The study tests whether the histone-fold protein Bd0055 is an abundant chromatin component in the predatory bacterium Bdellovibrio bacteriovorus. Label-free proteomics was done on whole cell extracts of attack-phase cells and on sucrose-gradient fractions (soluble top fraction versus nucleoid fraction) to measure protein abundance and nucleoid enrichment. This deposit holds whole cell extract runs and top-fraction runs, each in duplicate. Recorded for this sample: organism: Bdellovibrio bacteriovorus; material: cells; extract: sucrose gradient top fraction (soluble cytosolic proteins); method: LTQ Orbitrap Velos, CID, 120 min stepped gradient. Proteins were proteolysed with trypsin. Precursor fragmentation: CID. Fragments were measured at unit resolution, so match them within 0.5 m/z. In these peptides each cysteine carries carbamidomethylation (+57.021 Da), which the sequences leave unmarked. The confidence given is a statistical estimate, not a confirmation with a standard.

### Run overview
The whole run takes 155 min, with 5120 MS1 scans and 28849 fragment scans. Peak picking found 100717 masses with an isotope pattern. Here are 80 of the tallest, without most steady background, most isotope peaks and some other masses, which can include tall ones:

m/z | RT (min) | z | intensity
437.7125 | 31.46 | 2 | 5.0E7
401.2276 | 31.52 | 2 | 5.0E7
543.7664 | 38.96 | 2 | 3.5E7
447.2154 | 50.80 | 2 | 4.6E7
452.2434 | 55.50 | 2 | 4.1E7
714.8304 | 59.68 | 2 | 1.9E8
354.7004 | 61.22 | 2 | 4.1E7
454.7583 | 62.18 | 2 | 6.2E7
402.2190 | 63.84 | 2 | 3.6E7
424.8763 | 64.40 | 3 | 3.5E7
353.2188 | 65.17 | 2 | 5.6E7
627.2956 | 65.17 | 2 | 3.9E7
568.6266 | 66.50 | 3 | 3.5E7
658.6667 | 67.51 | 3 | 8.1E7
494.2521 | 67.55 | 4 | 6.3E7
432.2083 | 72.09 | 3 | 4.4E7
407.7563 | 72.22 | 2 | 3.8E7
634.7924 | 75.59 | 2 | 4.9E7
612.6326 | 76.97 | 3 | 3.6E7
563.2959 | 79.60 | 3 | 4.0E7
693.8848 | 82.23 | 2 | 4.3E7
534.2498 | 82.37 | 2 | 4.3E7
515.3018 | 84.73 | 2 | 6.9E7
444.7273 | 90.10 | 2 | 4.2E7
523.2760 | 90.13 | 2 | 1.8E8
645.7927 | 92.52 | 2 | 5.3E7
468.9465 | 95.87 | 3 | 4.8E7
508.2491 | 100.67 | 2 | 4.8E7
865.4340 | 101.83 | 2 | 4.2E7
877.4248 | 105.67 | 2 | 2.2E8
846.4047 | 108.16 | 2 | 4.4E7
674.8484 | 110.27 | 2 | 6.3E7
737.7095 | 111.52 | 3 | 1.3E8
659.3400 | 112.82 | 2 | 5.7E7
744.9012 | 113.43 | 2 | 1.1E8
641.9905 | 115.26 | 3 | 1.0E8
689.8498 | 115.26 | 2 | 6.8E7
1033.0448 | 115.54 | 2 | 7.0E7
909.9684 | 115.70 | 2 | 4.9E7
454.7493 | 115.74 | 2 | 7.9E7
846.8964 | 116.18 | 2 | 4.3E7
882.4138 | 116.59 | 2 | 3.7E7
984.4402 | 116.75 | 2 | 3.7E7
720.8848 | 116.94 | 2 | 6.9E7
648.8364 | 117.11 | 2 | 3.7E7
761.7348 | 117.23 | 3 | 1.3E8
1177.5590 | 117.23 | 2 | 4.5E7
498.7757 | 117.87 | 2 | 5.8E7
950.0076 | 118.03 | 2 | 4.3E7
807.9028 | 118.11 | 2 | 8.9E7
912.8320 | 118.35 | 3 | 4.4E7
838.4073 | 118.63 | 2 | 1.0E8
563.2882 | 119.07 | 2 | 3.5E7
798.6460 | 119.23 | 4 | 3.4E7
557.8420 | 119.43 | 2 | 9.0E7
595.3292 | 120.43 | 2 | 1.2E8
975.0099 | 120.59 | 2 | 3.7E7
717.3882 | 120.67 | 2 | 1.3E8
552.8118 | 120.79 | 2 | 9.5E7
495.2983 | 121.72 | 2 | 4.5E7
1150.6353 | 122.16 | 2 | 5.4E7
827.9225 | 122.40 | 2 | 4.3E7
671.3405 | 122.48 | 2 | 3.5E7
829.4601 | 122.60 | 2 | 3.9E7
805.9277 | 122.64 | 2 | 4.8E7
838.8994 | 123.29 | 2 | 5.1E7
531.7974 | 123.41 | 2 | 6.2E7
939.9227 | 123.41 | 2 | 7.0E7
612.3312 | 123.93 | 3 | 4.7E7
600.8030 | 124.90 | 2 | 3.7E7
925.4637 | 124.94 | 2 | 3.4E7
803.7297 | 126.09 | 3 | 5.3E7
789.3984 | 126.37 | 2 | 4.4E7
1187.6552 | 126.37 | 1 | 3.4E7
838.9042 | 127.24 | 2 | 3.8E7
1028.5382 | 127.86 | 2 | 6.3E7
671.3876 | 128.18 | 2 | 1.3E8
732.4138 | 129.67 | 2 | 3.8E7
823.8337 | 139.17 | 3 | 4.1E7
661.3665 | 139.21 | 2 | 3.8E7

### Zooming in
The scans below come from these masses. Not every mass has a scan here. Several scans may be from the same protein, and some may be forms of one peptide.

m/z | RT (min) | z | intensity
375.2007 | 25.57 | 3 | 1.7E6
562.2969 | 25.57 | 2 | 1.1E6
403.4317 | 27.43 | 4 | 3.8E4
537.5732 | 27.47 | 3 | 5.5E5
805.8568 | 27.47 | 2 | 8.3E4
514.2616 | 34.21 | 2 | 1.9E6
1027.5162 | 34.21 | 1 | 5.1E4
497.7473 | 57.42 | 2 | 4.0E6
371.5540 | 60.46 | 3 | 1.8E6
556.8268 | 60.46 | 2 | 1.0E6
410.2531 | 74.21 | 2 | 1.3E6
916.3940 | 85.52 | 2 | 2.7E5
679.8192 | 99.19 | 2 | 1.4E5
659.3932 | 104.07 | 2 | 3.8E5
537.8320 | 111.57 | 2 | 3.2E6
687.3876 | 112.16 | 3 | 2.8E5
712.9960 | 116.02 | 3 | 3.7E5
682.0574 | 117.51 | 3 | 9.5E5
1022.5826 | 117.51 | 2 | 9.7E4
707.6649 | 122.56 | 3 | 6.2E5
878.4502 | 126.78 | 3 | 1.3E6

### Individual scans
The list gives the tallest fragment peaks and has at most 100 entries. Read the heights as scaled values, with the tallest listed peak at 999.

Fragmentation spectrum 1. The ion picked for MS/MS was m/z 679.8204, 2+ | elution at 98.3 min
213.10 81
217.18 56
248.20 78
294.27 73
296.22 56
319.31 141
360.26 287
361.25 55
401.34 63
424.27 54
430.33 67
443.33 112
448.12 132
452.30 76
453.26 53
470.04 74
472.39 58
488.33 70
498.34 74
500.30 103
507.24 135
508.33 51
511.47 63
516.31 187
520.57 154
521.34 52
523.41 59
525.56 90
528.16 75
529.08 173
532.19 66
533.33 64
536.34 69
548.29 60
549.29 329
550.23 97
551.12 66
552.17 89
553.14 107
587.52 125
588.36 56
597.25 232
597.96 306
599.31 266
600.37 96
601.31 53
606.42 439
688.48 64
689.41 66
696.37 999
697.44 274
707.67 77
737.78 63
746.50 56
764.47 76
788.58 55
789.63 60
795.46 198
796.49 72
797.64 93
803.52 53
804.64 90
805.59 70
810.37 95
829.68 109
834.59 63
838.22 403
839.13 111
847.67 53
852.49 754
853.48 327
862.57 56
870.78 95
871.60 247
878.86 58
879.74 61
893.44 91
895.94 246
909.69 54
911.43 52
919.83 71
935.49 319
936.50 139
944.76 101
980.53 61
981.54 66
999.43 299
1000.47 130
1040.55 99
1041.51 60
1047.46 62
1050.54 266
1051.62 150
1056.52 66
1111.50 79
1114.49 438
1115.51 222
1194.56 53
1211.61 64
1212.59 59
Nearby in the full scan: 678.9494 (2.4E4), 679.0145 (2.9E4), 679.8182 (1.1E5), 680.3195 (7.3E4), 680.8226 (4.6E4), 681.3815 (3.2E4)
ID: FPDM(+15.99)GVFTEATK - firm
Source protein: D-alanine--D-alanine ligase (ddl, Q6MQ94)
Peak assignments: 217.18 -> a2, 248.20 -> y2, 319.31 -> y3, 360.26 -> b3, 361.25 -> b3 isotope, 430.33 -> y4-H2O, 448.12 -> y4, 500.30 -> y9²⁺, 507.24 -> b4, 508.33 -> b4 isotope, 549.29 -> y5, 550.23 -> y5 isotope, 606.42 -> y11²⁺, 696.37 -> y6, 697.44 -> y6 isotope, 795.46 -> y7, 796.49 -> y7 isotope, 810.37 -> b7, 852.49 -> y8, 853.48 -> y8 isotope, 893.44 -> b8-H2O, 911.43 -> b8, 981.54 -> y9-H2O, 999.43 -> y9, 1000.47 -> y9 isotope, 1040.55 -> b9, 1041.51 -> b9 isotope, 1111.50 -> b10, 1114.49 -> y10, 1115.51 -> y10 isotope, 1211.61 -> y11, 1212.59 -> b11

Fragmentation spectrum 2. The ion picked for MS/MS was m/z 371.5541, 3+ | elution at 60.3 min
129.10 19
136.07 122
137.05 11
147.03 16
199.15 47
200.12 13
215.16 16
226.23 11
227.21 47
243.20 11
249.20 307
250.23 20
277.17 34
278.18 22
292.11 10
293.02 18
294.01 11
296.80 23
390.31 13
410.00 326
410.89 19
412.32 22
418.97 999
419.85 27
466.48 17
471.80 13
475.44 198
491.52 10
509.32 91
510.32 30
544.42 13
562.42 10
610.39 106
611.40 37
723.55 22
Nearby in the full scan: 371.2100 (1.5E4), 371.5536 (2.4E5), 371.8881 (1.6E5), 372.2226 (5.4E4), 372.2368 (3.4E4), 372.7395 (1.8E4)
ID: YLLLTPHQK - firm
Source protein: D-alanine--D-alanine ligase (ddl, Q6MQ94)
Peak assignments: 136.07 -> Imm-Y, 249.20 -> a2, 277.17 -> b2, 296.80 -> y5-H2O²⁺, 410.00 -> y7-H2O²⁺, 412.32 -> y3, 418.97 -> y7²⁺, 509.32 -> y4, 510.32 -> y4 isotope, 610.39 -> y5, 611.40 -> y5 isotope, 723.55 -> y6

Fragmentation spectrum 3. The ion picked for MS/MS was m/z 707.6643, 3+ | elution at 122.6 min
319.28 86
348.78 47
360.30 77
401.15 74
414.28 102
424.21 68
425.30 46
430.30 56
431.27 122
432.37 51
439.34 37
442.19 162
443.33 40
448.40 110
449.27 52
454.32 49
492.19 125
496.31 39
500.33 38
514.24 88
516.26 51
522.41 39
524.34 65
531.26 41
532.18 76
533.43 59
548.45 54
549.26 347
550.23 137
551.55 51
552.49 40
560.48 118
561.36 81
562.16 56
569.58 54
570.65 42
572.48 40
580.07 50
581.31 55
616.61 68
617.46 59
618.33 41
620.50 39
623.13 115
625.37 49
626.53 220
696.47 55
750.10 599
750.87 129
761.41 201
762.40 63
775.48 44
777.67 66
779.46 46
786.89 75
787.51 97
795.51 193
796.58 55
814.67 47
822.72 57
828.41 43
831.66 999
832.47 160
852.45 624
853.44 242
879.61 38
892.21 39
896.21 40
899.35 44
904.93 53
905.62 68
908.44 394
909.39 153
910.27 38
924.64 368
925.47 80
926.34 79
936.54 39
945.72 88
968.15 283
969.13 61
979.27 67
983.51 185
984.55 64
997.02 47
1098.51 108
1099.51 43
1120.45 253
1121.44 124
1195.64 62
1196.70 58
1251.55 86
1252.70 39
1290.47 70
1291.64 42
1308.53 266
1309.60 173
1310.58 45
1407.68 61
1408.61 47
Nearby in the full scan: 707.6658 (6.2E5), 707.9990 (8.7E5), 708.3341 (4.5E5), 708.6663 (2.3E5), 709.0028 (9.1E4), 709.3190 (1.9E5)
Relative to scan 1, this peptide measures about 762.34 Da heavier. Shared peaks include that scan's y3, y5, y6, y7 and y8.
ID: EGSWYRFPDMGVFTEATK - firm
Source protein: D-alanine--D-alanine ligase (ddl, Q6MQ94)
Peak assignments: 319.28 -> y3, 431.27 -> y4-NH3, 442.19 -> b4-H2O, 443.33 -> b4-H2O isotope, 492.19 -> y9²⁺, 531.26 -> y5-H2O, 549.26 -> y5, 550.23 -> y5 isotope, 623.13 -> b5, 696.47 -> y6, 750.10 -> y13²⁺, 761.41 -> b6-H2O, 779.46 -> b6, 786.89 -> b13²⁺, 795.51 -> y7, 796.58 -> y7 isotope, 831.66 -> y14²⁺, 852.45 -> y8, 853.44 -> y8 isotope, 908.44 -> b7-H2O, 924.64 -> y15²⁺, 968.15 -> y16²⁺, 983.51 -> y9, 984.55 -> y9 isotope, 1098.51 -> y10, 1099.51 -> y10 isotope, 1120.45 -> b9-H2O, 1121.44 -> b9-H2O isotope, 1195.64 -> y11, 1196.70 -> y11 isotope, 1251.55 -> b10-H2O, 1252.70 -> b10-H2O isotope, 1308.53 -> b11-H2O, 1309.60 -> b11-H2O isotope

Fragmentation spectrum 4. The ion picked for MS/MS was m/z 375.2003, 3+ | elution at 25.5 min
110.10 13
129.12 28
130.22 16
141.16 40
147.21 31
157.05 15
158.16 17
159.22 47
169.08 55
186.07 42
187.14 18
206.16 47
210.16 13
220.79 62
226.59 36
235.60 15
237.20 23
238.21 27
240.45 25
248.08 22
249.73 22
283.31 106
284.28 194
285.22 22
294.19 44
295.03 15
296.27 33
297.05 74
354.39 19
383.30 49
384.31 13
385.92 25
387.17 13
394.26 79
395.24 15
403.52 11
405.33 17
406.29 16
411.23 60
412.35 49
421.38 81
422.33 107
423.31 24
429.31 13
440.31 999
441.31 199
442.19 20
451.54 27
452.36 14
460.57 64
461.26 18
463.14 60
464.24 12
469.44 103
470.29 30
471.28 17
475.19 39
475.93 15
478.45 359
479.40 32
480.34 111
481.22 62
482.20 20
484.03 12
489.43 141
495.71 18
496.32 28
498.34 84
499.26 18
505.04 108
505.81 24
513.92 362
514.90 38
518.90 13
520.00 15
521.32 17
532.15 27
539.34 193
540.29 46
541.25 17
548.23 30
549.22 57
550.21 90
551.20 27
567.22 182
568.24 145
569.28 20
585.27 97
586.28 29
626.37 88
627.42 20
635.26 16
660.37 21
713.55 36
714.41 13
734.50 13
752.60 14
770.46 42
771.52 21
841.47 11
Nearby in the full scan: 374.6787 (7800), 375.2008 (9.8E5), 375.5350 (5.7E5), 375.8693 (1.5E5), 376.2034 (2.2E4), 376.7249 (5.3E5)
ID: PANAGSSVGVHK - firm
Source protein: D-alanine--D-alanine ligase (ddl, Q6MQ94)
Peak assignments: 129.12 -> y1-H2O, 141.16 -> a2, 147.21 -> y1, 169.08 -> b2, 283.31 -> b3, 284.28 -> y2, 383.30 -> y3, 384.31 -> y3 isotope, 385.92 -> y8²⁺, 394.26 -> b5-NH3, 395.24 -> b5-NH3 isotope, 411.23 -> b5, 421.38 -> y9²⁺, 422.33 -> y4-H2O, 440.31 -> y4, 441.31 -> y4 isotope, 469.44 -> y10-H2O²⁺, 478.45 -> y10²⁺, 480.34 -> b11-H2O²⁺ or b6-H2O, 489.43 -> b11²⁺, 498.34 -> b6, 499.26 -> b6 isotope, 505.04 -> y11-H2O²⁺, 513.92 -> y11²⁺, 539.34 -> y5, 540.29 -> y5 isotope, 567.22 -> b7-H2O, 585.27 -> b7, 586.28 -> b7 isotope, 626.37 -> y6, 627.42 -> y6 isotope, 770.46 -> y8, 771.52 -> y8 isotope

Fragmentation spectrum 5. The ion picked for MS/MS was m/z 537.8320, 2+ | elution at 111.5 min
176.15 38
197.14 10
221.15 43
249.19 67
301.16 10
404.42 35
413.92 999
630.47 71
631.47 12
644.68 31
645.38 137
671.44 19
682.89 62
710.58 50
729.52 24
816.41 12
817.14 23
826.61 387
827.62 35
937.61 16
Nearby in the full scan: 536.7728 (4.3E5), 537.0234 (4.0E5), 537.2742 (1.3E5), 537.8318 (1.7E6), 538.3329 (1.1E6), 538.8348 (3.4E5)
ID: FTPVLIGISK - good
Source protein: D-alanine--D-alanine ligase (ddl, Q6MQ94)
Peak assignments: 221.15 -> a2, 249.19 -> b2, 404.42 -> y4, 413.92 -> y8²⁺, 630.47 -> y6, 631.47 -> y6 isotope, 671.44 -> b6, 710.58 -> b7-H2O, 729.52 -> y7, 826.61 -> y8, 827.62 -> y8 isotope

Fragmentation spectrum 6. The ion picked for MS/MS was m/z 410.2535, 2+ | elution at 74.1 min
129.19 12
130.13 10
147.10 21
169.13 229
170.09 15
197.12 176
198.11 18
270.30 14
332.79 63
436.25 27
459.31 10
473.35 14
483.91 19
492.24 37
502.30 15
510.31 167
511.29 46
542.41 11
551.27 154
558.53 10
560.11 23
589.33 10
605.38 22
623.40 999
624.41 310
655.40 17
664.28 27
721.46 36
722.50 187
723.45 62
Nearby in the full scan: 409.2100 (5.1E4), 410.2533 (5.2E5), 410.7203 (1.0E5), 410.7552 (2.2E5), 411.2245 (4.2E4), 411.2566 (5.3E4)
ID: PVLYSLK - firm
Source protein: D-alanine--D-alanine ligase (ddl, Q6MQ94)
Peak assignments: 147.10 -> y1, 169.13 -> a2, 197.12 -> b2, 492.24 -> y4-H2O, 510.31 -> y4, 511.29 -> y4 isotope, 605.38 -> y5-H2O, 623.40 -> y5, 624.41 -> y5 isotope, 655.40 -> b6-H2O, 722.50 -> y6, 723.45 -> y6 isotope

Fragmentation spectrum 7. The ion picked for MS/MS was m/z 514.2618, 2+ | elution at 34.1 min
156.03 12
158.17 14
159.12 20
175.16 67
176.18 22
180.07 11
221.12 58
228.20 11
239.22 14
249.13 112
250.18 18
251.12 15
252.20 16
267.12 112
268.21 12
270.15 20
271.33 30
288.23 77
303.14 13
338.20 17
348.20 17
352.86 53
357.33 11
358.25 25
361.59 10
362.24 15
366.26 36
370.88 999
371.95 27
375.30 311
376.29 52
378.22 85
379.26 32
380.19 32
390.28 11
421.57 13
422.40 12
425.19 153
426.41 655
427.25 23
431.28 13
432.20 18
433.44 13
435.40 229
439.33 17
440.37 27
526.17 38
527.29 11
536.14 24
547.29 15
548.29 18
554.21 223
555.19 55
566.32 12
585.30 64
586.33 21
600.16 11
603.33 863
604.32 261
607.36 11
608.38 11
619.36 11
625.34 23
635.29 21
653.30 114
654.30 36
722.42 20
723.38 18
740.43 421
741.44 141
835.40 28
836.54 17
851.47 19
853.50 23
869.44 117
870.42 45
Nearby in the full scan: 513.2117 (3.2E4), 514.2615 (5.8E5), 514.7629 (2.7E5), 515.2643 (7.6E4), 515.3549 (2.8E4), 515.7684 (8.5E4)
ID: SAEHEVSLR - firm
Source protein: D-alanine--D-alanine ligase (ddl, Q6MQ94)
Peak assignments: 175.16 -> y1, 358.25 -> y3-NH3, 370.88 -> y6²⁺ or b7²⁺, 375.30 -> y3, 376.29 -> y3 isotope, 425.19 -> b4, 426.41 -> y7-H2O²⁺, 435.40 -> y7²⁺, 536.14 -> b5-H2O, 554.21 -> b5, 555.19 -> b5 isotope, 585.30 -> y5-H2O, 603.33 -> y5, 604.32 -> y5 isotope, 625.34 -> a6, 635.29 -> b6-H2O, 653.30 -> b6, 654.30 -> b6 isotope, 740.43 -> y6, 741.44 -> y6 isotope, 835.40 -> b8-H2O, 836.54 -> b8-H2O isotope, 853.50 -> b8, 869.44 -> y7, 870.42 -> y7 isotope

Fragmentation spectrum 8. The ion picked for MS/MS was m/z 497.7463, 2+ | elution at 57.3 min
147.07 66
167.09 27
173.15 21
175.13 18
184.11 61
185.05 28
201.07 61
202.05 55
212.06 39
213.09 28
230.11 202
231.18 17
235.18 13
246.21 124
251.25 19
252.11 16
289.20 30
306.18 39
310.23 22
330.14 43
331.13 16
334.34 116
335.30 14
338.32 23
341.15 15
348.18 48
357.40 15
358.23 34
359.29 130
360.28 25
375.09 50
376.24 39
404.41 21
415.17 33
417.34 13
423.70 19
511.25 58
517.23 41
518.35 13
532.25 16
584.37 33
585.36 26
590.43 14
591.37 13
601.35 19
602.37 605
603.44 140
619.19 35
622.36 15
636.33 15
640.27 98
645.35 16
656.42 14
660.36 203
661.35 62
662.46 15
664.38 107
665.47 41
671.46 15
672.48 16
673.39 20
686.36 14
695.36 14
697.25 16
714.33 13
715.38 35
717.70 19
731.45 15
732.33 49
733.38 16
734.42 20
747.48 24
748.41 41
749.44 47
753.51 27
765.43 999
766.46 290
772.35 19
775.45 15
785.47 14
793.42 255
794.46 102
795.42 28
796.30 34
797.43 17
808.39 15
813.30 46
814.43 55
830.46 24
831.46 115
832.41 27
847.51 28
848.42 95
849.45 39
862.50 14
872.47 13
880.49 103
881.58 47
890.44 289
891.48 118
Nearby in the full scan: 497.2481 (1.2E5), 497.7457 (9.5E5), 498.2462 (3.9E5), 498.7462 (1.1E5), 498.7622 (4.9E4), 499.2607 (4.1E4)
ID: NDYNEIVK - firm
Source protein: D-alanine--D-alanine ligase (ddl, Q6MQ94)
Peak assignments: 147.07 -> y1, 212.06 -> b2-H2O, 230.11 -> b2, 246.21 -> y2, 359.29 -> y3, 360.28 -> y3 isotope, 375.09 -> b3-H2O, 584.37 -> y5-H2O, 602.37 -> y5, 603.44 -> y5 isotope, 619.19 -> b5-NH3, 732.33 -> b6-NH3, 733.38 -> b6-NH3 isotope, 747.48 -> y6-H2O, 748.41 -> y6-NH3, 749.44 -> b6, 765.43 -> y6, 766.46 -> y6 isotope, 830.46 -> b7-H2O, 831.46 -> b7-NH3, 832.41 -> b7-NH3 isotope, 848.42 -> b7, 849.45 -> b7 isotope, 880.49 -> y7, 881.58 -> y7 isotope

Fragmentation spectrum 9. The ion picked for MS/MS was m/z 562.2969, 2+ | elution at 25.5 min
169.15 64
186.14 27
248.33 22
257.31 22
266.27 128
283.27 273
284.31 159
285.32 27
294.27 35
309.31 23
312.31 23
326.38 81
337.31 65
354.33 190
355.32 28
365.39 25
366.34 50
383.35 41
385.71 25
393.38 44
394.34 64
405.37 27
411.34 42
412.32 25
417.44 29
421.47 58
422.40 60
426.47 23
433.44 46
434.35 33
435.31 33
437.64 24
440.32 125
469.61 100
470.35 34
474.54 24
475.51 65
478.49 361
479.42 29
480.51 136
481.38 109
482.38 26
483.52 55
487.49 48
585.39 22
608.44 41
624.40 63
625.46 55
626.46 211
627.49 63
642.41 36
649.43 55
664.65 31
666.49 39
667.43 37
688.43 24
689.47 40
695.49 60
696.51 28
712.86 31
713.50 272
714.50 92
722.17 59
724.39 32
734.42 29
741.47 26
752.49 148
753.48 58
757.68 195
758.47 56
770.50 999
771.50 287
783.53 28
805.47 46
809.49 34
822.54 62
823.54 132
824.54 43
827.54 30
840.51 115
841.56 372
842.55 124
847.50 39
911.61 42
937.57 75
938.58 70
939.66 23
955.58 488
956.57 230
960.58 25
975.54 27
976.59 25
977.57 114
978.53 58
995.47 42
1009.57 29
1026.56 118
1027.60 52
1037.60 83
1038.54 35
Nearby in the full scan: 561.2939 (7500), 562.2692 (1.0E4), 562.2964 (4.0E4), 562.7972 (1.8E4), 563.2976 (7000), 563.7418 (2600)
Same neutral mass as scan 4, in a different charge state and at about the same time. The peaks in common include that scan's b3, b5, b7, y2, y4, y6, y8 and y10²⁺.
ID: PANAGSSVGVHK - firm
Source protein: D-alanine--D-alanine ligase (ddl, Q6MQ94)
Peak assignments: 169.15 -> b2, 266.27 -> y2-H2O or b3-NH3, 283.27 -> b3, 284.31 -> y2, 337.31 -> b4-NH3, 354.33 -> b4, 355.32 -> b4 isotope, 366.34 -> y3-NH3, 394.34 -> b5-NH3, 411.34 -> b5, 440.32 -> y4, 478.49 -> y10²⁺, 585.39 -> b7, 608.44 -> y6-H2O, 626.46 -> y6, 627.49 -> y6 isotope, 666.49 -> b8-H2O, 695.49 -> y7-H2O, 713.50 -> y7, 714.50 -> y7 isotope, 724.39 -> b9-NH3, 741.47 -> b9, 752.49 -> y8-H2O, 770.50 -> y8, 771.50 -> y8 isotope, 822.54 -> b10-H2O, 823.54 -> y9-H2O or b10-NH3, 840.51 -> b10, 841.56 -> y9, 842.55 -> y9 isotope, 937.57 -> y10-H2O, 955.58 -> y10, 956.57 -> y10 isotope, 960.58 -> b11-NH3, 977.57 -> b11, 978.53 -> b11 isotope, 1009.57 -> y11-NH3, 1026.56 -> y11, 1027.60 -> y11 isotope

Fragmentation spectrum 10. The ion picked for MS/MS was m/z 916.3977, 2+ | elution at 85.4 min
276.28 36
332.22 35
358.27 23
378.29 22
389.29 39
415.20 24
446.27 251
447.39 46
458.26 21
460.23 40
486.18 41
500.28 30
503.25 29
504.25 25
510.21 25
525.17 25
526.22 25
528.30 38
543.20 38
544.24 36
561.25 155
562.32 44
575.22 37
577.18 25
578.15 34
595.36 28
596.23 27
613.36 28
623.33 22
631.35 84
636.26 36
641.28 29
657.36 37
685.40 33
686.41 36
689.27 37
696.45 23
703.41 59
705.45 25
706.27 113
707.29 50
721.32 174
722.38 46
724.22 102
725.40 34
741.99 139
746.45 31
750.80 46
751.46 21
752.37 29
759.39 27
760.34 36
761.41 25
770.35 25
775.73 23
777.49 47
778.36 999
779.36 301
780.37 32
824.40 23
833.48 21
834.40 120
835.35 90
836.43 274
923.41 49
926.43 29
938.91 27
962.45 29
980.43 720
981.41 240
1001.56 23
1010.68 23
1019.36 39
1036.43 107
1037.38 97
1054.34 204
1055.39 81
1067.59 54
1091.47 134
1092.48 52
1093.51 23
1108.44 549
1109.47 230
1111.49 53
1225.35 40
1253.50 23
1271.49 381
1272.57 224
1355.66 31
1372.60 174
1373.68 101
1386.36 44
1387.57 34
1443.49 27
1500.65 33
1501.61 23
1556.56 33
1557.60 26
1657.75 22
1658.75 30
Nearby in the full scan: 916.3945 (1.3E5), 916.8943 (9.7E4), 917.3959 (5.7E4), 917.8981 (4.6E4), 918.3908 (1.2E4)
ID: MAEQTYQAMGCDGLTR - firm
Source protein: D-alanine--D-alanine ligase (ddl, Q6MQ94)
Peak assignments: 276.28 -> y2, 332.22 -> b3, 389.29 -> y3, 446.27 -> y4, 447.39 -> y4 isotope, 460.23 -> b4, 561.25 -> b5 or y5, 706.27 -> b6-H2O, 721.32 -> y6, 722.38 -> y6 isotope, 724.22 -> b6, 725.40 -> b6 isotope, 741.99 -> y13-H2O²⁺, 750.80 -> y13²⁺, 760.34 -> y7-H2O, 778.36 -> y7, 779.36 -> y7 isotope, 824.40 -> a7, 834.40 -> b7-H2O, 923.41 -> b8, 962.45 -> y9-H2O, 980.43 -> y9, 981.41 -> y9 isotope, 1036.43 -> b9-H2O, 1054.34 -> b9, 1055.39 -> b9 isotope, 1091.47 -> y10-NH3, 1092.48 -> y10-NH3 isotope, 1108.44 -> y10, 1109.47 -> y10 isotope, 1111.49 -> b10, 1271.49 -> y11 or b11, 1355.66 -> y12-NH3, 1372.60 -> y12, 1373.68 -> y12 isotope, 1443.49 -> b13, 1500.65 -> y13, 1501.61 -> y13 isotope, 1556.56 -> b14, 1557.60 -> b14 isotope, 1657.75 -> b15

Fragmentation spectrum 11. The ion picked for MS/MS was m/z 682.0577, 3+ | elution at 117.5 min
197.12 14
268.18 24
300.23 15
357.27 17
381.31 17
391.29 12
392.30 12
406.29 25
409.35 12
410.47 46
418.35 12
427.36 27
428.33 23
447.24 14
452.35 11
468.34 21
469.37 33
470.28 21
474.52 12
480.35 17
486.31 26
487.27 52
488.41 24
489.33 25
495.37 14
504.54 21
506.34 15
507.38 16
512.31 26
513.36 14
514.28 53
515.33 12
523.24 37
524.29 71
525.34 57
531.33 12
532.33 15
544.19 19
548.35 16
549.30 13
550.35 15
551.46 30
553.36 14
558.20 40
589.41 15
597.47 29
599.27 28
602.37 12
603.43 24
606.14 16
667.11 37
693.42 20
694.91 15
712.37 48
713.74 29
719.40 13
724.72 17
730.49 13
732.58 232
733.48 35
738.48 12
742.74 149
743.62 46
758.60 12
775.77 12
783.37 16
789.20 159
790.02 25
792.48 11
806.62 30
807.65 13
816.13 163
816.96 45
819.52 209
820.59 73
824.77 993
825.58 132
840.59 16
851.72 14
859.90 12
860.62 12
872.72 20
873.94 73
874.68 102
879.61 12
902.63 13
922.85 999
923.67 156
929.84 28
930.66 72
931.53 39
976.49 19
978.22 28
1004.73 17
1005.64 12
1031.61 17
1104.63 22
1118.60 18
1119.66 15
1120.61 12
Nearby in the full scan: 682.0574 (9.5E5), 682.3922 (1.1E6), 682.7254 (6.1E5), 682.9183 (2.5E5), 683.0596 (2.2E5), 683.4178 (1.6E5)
ID: AEPVALMSLQGKPVLYSLK - firm
Source protein: D-alanine--D-alanine ligase (ddl, Q6MQ94)
Peak assignments: 468.34 -> b5, 667.11 -> y12²⁺, 712.37 -> b7, 732.58 -> y13²⁺, 789.20 -> y14²⁺, 819.52 -> y7, 820.59 -> y7 isotope, 824.77 -> y15²⁺, 873.94 -> y16²⁺, 922.85 -> y17²⁺, 930.66 -> y8-NH3, 931.53 -> y8-NH3 isotope

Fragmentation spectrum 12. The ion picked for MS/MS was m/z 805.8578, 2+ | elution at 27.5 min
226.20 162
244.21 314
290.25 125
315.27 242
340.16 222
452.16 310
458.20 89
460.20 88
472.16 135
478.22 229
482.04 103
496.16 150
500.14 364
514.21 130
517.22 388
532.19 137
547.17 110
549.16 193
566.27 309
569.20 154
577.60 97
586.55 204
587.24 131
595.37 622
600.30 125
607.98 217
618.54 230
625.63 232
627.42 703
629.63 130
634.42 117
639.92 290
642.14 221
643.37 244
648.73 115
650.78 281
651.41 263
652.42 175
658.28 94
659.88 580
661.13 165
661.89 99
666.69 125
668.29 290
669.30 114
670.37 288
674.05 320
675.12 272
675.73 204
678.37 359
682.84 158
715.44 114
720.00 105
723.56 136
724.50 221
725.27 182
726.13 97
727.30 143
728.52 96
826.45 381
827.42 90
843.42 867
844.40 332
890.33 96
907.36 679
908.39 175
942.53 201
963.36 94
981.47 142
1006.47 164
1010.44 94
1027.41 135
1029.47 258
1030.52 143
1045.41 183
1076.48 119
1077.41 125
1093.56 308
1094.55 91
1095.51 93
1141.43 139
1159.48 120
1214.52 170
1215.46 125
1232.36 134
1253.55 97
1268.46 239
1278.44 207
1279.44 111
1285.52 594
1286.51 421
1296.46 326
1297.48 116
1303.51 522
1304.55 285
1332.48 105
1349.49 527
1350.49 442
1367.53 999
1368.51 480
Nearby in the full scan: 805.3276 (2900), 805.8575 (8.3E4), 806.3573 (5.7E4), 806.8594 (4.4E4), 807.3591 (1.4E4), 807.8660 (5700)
ID: EVECSVM(+15.99)GHNHAPK - firm
Source protein: D-alanine--D-alanine ligase (ddl, Q6MQ94)
Peak assignments: 244.21 -> y2, 315.27 -> y3, 340.16 -> b3-H2O, 452.16 -> y4, 500.14 -> b4-H2O, 566.27 -> y5, 587.24 -> b5-H2O, 627.42 -> y11²⁺, 890.33 -> b8-H2O or y8-NH3, 907.36 -> y8, 1006.47 -> y9, 1027.41 -> b9-H2O, 1045.41 -> b9, 1076.48 -> y10-NH3, 1093.56 -> y10, 1094.55 -> y10 isotope, 1141.43 -> b10-H2O, 1159.48 -> b10, 1253.55 -> y11, 1278.44 -> b11-H2O, 1296.46 -> b11, 1297.48 -> b11 isotope, 1349.49 -> b12-H2O, 1350.49 -> b12-H2O isotope, 1367.53 -> b12, 1368.51 -> b12 isotope

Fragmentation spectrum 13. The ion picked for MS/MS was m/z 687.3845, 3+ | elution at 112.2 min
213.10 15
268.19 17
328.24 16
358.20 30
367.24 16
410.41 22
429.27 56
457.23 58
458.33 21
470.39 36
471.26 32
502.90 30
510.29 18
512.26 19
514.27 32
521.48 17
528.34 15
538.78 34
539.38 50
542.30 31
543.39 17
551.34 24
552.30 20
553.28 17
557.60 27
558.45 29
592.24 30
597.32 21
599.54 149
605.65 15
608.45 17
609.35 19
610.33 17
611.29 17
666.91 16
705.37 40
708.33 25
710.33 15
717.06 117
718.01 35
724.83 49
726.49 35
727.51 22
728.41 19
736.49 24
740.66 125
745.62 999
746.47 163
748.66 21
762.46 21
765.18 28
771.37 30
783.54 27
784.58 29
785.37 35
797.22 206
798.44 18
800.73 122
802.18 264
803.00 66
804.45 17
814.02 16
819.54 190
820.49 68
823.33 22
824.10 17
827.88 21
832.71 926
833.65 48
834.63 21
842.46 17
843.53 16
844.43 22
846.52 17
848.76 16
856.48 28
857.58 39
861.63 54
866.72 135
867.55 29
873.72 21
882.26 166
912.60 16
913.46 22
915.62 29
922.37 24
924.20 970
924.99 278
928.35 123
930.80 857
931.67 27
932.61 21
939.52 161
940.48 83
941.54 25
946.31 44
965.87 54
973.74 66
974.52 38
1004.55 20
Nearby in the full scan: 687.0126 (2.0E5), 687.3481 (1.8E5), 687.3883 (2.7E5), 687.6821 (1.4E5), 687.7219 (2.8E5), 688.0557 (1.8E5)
Relative to scan 11, the neutral mass is about 15.98 Da heavier. The peaks in common include that scan's y7. Shifted by that mass, divided by the ion's charge: that scan's y13²⁺ to 740.66, y14²⁺ to 797.22, y15²⁺ to 832.71, y16²⁺ to 882.26, y17²⁺ to 930.80.
ID: AEPVALM(+15.99)SLQGKPVLYSLK - firm
Source protein: D-alanine--D-alanine ligase (ddl, Q6MQ94)
Peak assignments: 502.90 -> y9²⁺, 740.66 -> y13²⁺, 797.22 -> y14²⁺, 819.54 -> y7, 820.49 -> y7 isotope, 832.71 -> y15²⁺, 882.26 -> y16²⁺, 928.35 -> b9, 930.80 -> y17²⁺

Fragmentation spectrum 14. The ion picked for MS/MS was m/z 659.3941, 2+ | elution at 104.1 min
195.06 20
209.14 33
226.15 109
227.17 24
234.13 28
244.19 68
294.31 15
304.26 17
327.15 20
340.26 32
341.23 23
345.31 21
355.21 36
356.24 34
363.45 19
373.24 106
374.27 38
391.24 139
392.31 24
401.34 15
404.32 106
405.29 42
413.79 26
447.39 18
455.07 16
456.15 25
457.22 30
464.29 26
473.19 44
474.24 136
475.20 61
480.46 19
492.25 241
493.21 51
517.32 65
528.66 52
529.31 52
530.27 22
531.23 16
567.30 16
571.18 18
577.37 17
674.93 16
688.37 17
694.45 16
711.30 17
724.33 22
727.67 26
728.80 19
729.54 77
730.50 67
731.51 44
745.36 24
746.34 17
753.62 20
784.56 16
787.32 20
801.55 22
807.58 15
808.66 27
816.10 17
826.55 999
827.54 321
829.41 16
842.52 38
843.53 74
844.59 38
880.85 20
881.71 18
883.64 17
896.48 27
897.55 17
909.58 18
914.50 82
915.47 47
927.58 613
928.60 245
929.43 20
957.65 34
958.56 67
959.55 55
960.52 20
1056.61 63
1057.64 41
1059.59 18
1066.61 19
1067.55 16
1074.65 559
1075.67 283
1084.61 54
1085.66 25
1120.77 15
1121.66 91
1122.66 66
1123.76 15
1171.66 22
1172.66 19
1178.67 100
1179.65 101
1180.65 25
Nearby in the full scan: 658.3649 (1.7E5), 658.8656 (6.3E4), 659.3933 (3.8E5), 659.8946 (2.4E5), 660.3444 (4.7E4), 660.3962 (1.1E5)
Relative to scan 5, this peptide measures about 243.12 Da heavier. Shared peaks include that scan's y4, y7, y8 and y8²⁺. Moved by the same mass: that scan's b2 to 492.25 (b4 here), b6 to 914.50 (b8 here).
ID: DKFTPVLIGISK - firm
Source protein: D-alanine--D-alanine ligase (ddl, Q6MQ94)
Peak assignments: 226.15 -> b2-H2O, 234.13 -> y2, 244.19 -> b2, 373.24 -> b3-H2O, 391.24 -> b3, 392.31 -> b3 isotope, 404.32 -> y4, 413.79 -> y8²⁺, 474.24 -> b4-H2O, 492.25 -> b4, 493.21 -> b4 isotope, 517.32 -> y5, 729.54 -> y7, 801.55 -> b7, 826.55 -> y8, 827.54 -> y8 isotope, 896.48 -> b8-H2O, 914.50 -> b8, 915.47 -> b8 isotope, 927.58 -> y9, 928.60 -> y9 isotope, 1074.65 -> y10, 1075.67 -> y10 isotope, 1084.61 -> b10, 1085.66 -> b10 isotope, 1171.66 -> b11, 1172.66 -> b11 isotope

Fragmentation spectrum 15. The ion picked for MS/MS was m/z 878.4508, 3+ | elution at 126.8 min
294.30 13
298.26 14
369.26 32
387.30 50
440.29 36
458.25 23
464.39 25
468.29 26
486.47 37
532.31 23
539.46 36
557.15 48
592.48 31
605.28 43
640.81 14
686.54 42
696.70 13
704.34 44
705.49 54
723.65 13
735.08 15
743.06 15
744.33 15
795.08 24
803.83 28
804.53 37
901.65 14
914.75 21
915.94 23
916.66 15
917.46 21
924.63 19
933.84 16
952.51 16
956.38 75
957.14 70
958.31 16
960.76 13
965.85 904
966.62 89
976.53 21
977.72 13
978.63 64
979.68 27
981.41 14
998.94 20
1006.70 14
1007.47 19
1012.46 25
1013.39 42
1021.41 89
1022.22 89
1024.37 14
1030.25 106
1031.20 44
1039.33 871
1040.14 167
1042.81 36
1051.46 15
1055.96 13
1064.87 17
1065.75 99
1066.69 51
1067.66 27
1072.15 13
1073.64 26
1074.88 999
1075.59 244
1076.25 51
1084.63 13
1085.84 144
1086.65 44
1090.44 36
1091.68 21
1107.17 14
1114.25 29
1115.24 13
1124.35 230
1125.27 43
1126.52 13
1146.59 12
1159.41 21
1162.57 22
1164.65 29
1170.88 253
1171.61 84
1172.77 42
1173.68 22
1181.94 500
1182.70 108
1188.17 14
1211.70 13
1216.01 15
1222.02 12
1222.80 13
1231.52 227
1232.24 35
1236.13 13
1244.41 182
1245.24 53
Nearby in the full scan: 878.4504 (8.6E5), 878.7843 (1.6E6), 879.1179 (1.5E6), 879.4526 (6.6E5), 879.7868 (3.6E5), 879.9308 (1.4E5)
ID: TAVDVAFPILHGTM(+15.99)GEDGTIQGLFK - firm
Source protein: D-alanine--D-alanine ligase (ddl, Q6MQ94)
Peak assignments: 369.26 -> b4-H2O, 387.30 -> b4, 464.39 -> y4, 468.29 -> b5-H2O, 557.15 -> b6, 592.48 -> y5, 704.34 -> b7, 705.49 -> y6, 965.85 -> y18²⁺, 978.63 -> y9, 979.68 -> y9 isotope, 1021.41 -> b20²⁺, 1030.25 -> y19-H2O²⁺, 1039.33 -> y19²⁺, 1065.75 -> y20-H2O²⁺, 1074.88 -> y20²⁺, 1085.84 -> b21²⁺, 1114.25 -> b22²⁺, 1124.35 -> y21²⁺, 1170.88 -> b23²⁺, 1181.94 -> y22²⁺, 1231.52 -> y23²⁺, 1244.41 -> b24²⁺

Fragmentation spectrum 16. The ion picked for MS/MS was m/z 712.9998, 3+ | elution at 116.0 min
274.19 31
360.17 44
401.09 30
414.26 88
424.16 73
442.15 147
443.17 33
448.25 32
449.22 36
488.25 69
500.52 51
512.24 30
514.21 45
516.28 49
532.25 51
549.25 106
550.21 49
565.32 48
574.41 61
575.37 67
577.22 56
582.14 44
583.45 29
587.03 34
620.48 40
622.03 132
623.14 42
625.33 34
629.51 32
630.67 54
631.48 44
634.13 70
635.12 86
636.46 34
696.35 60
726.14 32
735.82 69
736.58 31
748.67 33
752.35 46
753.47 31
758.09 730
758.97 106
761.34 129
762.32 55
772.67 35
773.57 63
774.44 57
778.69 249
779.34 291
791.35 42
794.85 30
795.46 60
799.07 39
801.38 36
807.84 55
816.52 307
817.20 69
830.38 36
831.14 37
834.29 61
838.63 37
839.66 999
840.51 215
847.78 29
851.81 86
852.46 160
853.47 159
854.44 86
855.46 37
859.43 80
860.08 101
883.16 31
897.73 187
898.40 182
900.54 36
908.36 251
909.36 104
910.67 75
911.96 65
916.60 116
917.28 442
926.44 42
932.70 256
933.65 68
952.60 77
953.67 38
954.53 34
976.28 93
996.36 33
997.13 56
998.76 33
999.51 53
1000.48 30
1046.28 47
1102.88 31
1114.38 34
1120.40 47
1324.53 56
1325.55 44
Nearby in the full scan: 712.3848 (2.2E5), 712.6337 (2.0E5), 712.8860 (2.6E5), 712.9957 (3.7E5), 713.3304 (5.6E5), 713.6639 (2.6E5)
Relative to scan 3, this peptide measures about 16.01 Da heavier. The peaks in common include scan 3's b6, y5, y6, y7 and y8. Shifted by that mass, divided by the ion's charge: that scan's y9 to 999.51, y10 to 1114.38, y13²⁺ to 758.09, y14²⁺ to 839.66, y15²⁺ to 932.70.
ID: EGSWYRFPDM(+15.99)GVFTEATK - firm
Source protein: D-alanine--D-alanine ligase (ddl, Q6MQ94)
Peak assignments: 274.19 -> b3, 442.15 -> b4-H2O, 443.17 -> b4-H2O isotope, 448.25 -> y4, 549.25 -> y5, 550.21 -> y5 isotope, 622.03 -> y15³⁺, 696.35 -> y6, 758.09 -> y13²⁺, 761.34 -> b6-H2O, 779.34 -> b6, 795.46 -> y7, 839.66 -> y14²⁺, 852.46 -> y8, 898.40 -> a7, 908.36 -> b7-H2O, 909.36 -> b7-H2O isotope, 926.44 -> b7, 932.70 -> y15²⁺, 976.28 -> y16²⁺, 999.51 -> y9, 1000.48 -> y9 isotope, 1114.38 -> y10

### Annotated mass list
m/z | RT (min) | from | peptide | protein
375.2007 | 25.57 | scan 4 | PANAGSSVGVHK | ddl
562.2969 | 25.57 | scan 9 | PANAGSSVGVHK | ddl
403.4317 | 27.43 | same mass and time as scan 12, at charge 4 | EVECSVM(+15.99)GHNHAPK | ddl
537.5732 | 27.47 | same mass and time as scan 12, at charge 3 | EVECSVM(+15.99)GHNHAPK | ddl
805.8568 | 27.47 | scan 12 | EVECSVM(+15.99)GHNHAPK | ddl
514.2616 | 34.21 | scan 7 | SAEHEVSLR | ddl
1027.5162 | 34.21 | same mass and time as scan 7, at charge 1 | SAEHEVSLR | ddl
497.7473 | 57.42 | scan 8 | NDYNEIVK | ddl
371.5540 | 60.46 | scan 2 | YLLLTPHQK | ddl
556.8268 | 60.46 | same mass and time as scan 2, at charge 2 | YLLLTPHQK | ddl
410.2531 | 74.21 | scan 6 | PVLYSLK | ddl
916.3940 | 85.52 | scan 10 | MAEQTYQAMGCDGLTR | ddl
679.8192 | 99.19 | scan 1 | FPDM(+15.99)GVFTEATK | ddl
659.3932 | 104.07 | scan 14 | DKFTPVLIGISK | ddl
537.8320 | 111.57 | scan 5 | FTPVLIGISK | ddl
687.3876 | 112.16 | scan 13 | AEPVALM(+15.99)SLQGKPVLYSLK | ddl
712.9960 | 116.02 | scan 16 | EGSWYRFPDM(+15.99)GVFTEATK | ddl
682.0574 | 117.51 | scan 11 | AEPVALMSLQGKPVLYSLK | ddl
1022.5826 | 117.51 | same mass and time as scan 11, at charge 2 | AEPVALMSLQGKPVLYSLK | ddl
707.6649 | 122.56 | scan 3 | EGSWYRFPDMGVFTEATK | ddl
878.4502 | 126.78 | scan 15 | TAVDVAFPILHGTM(+15.99)GEDGTIQGLFK | ddl

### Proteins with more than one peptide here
- Scans 1, 2, 3, 4, 5, 6, 7, 8, 9, 10, 11, 12, 13, 14, 15 and 16: 13 peptides of D-alanine--D-alanine ligase (ddl, Q6MQ94). These scans cover residues 15-23, 35-64, 74-92, 97-121, 158-174, 184-195, 226-239 and 284-299 of its 365 residues.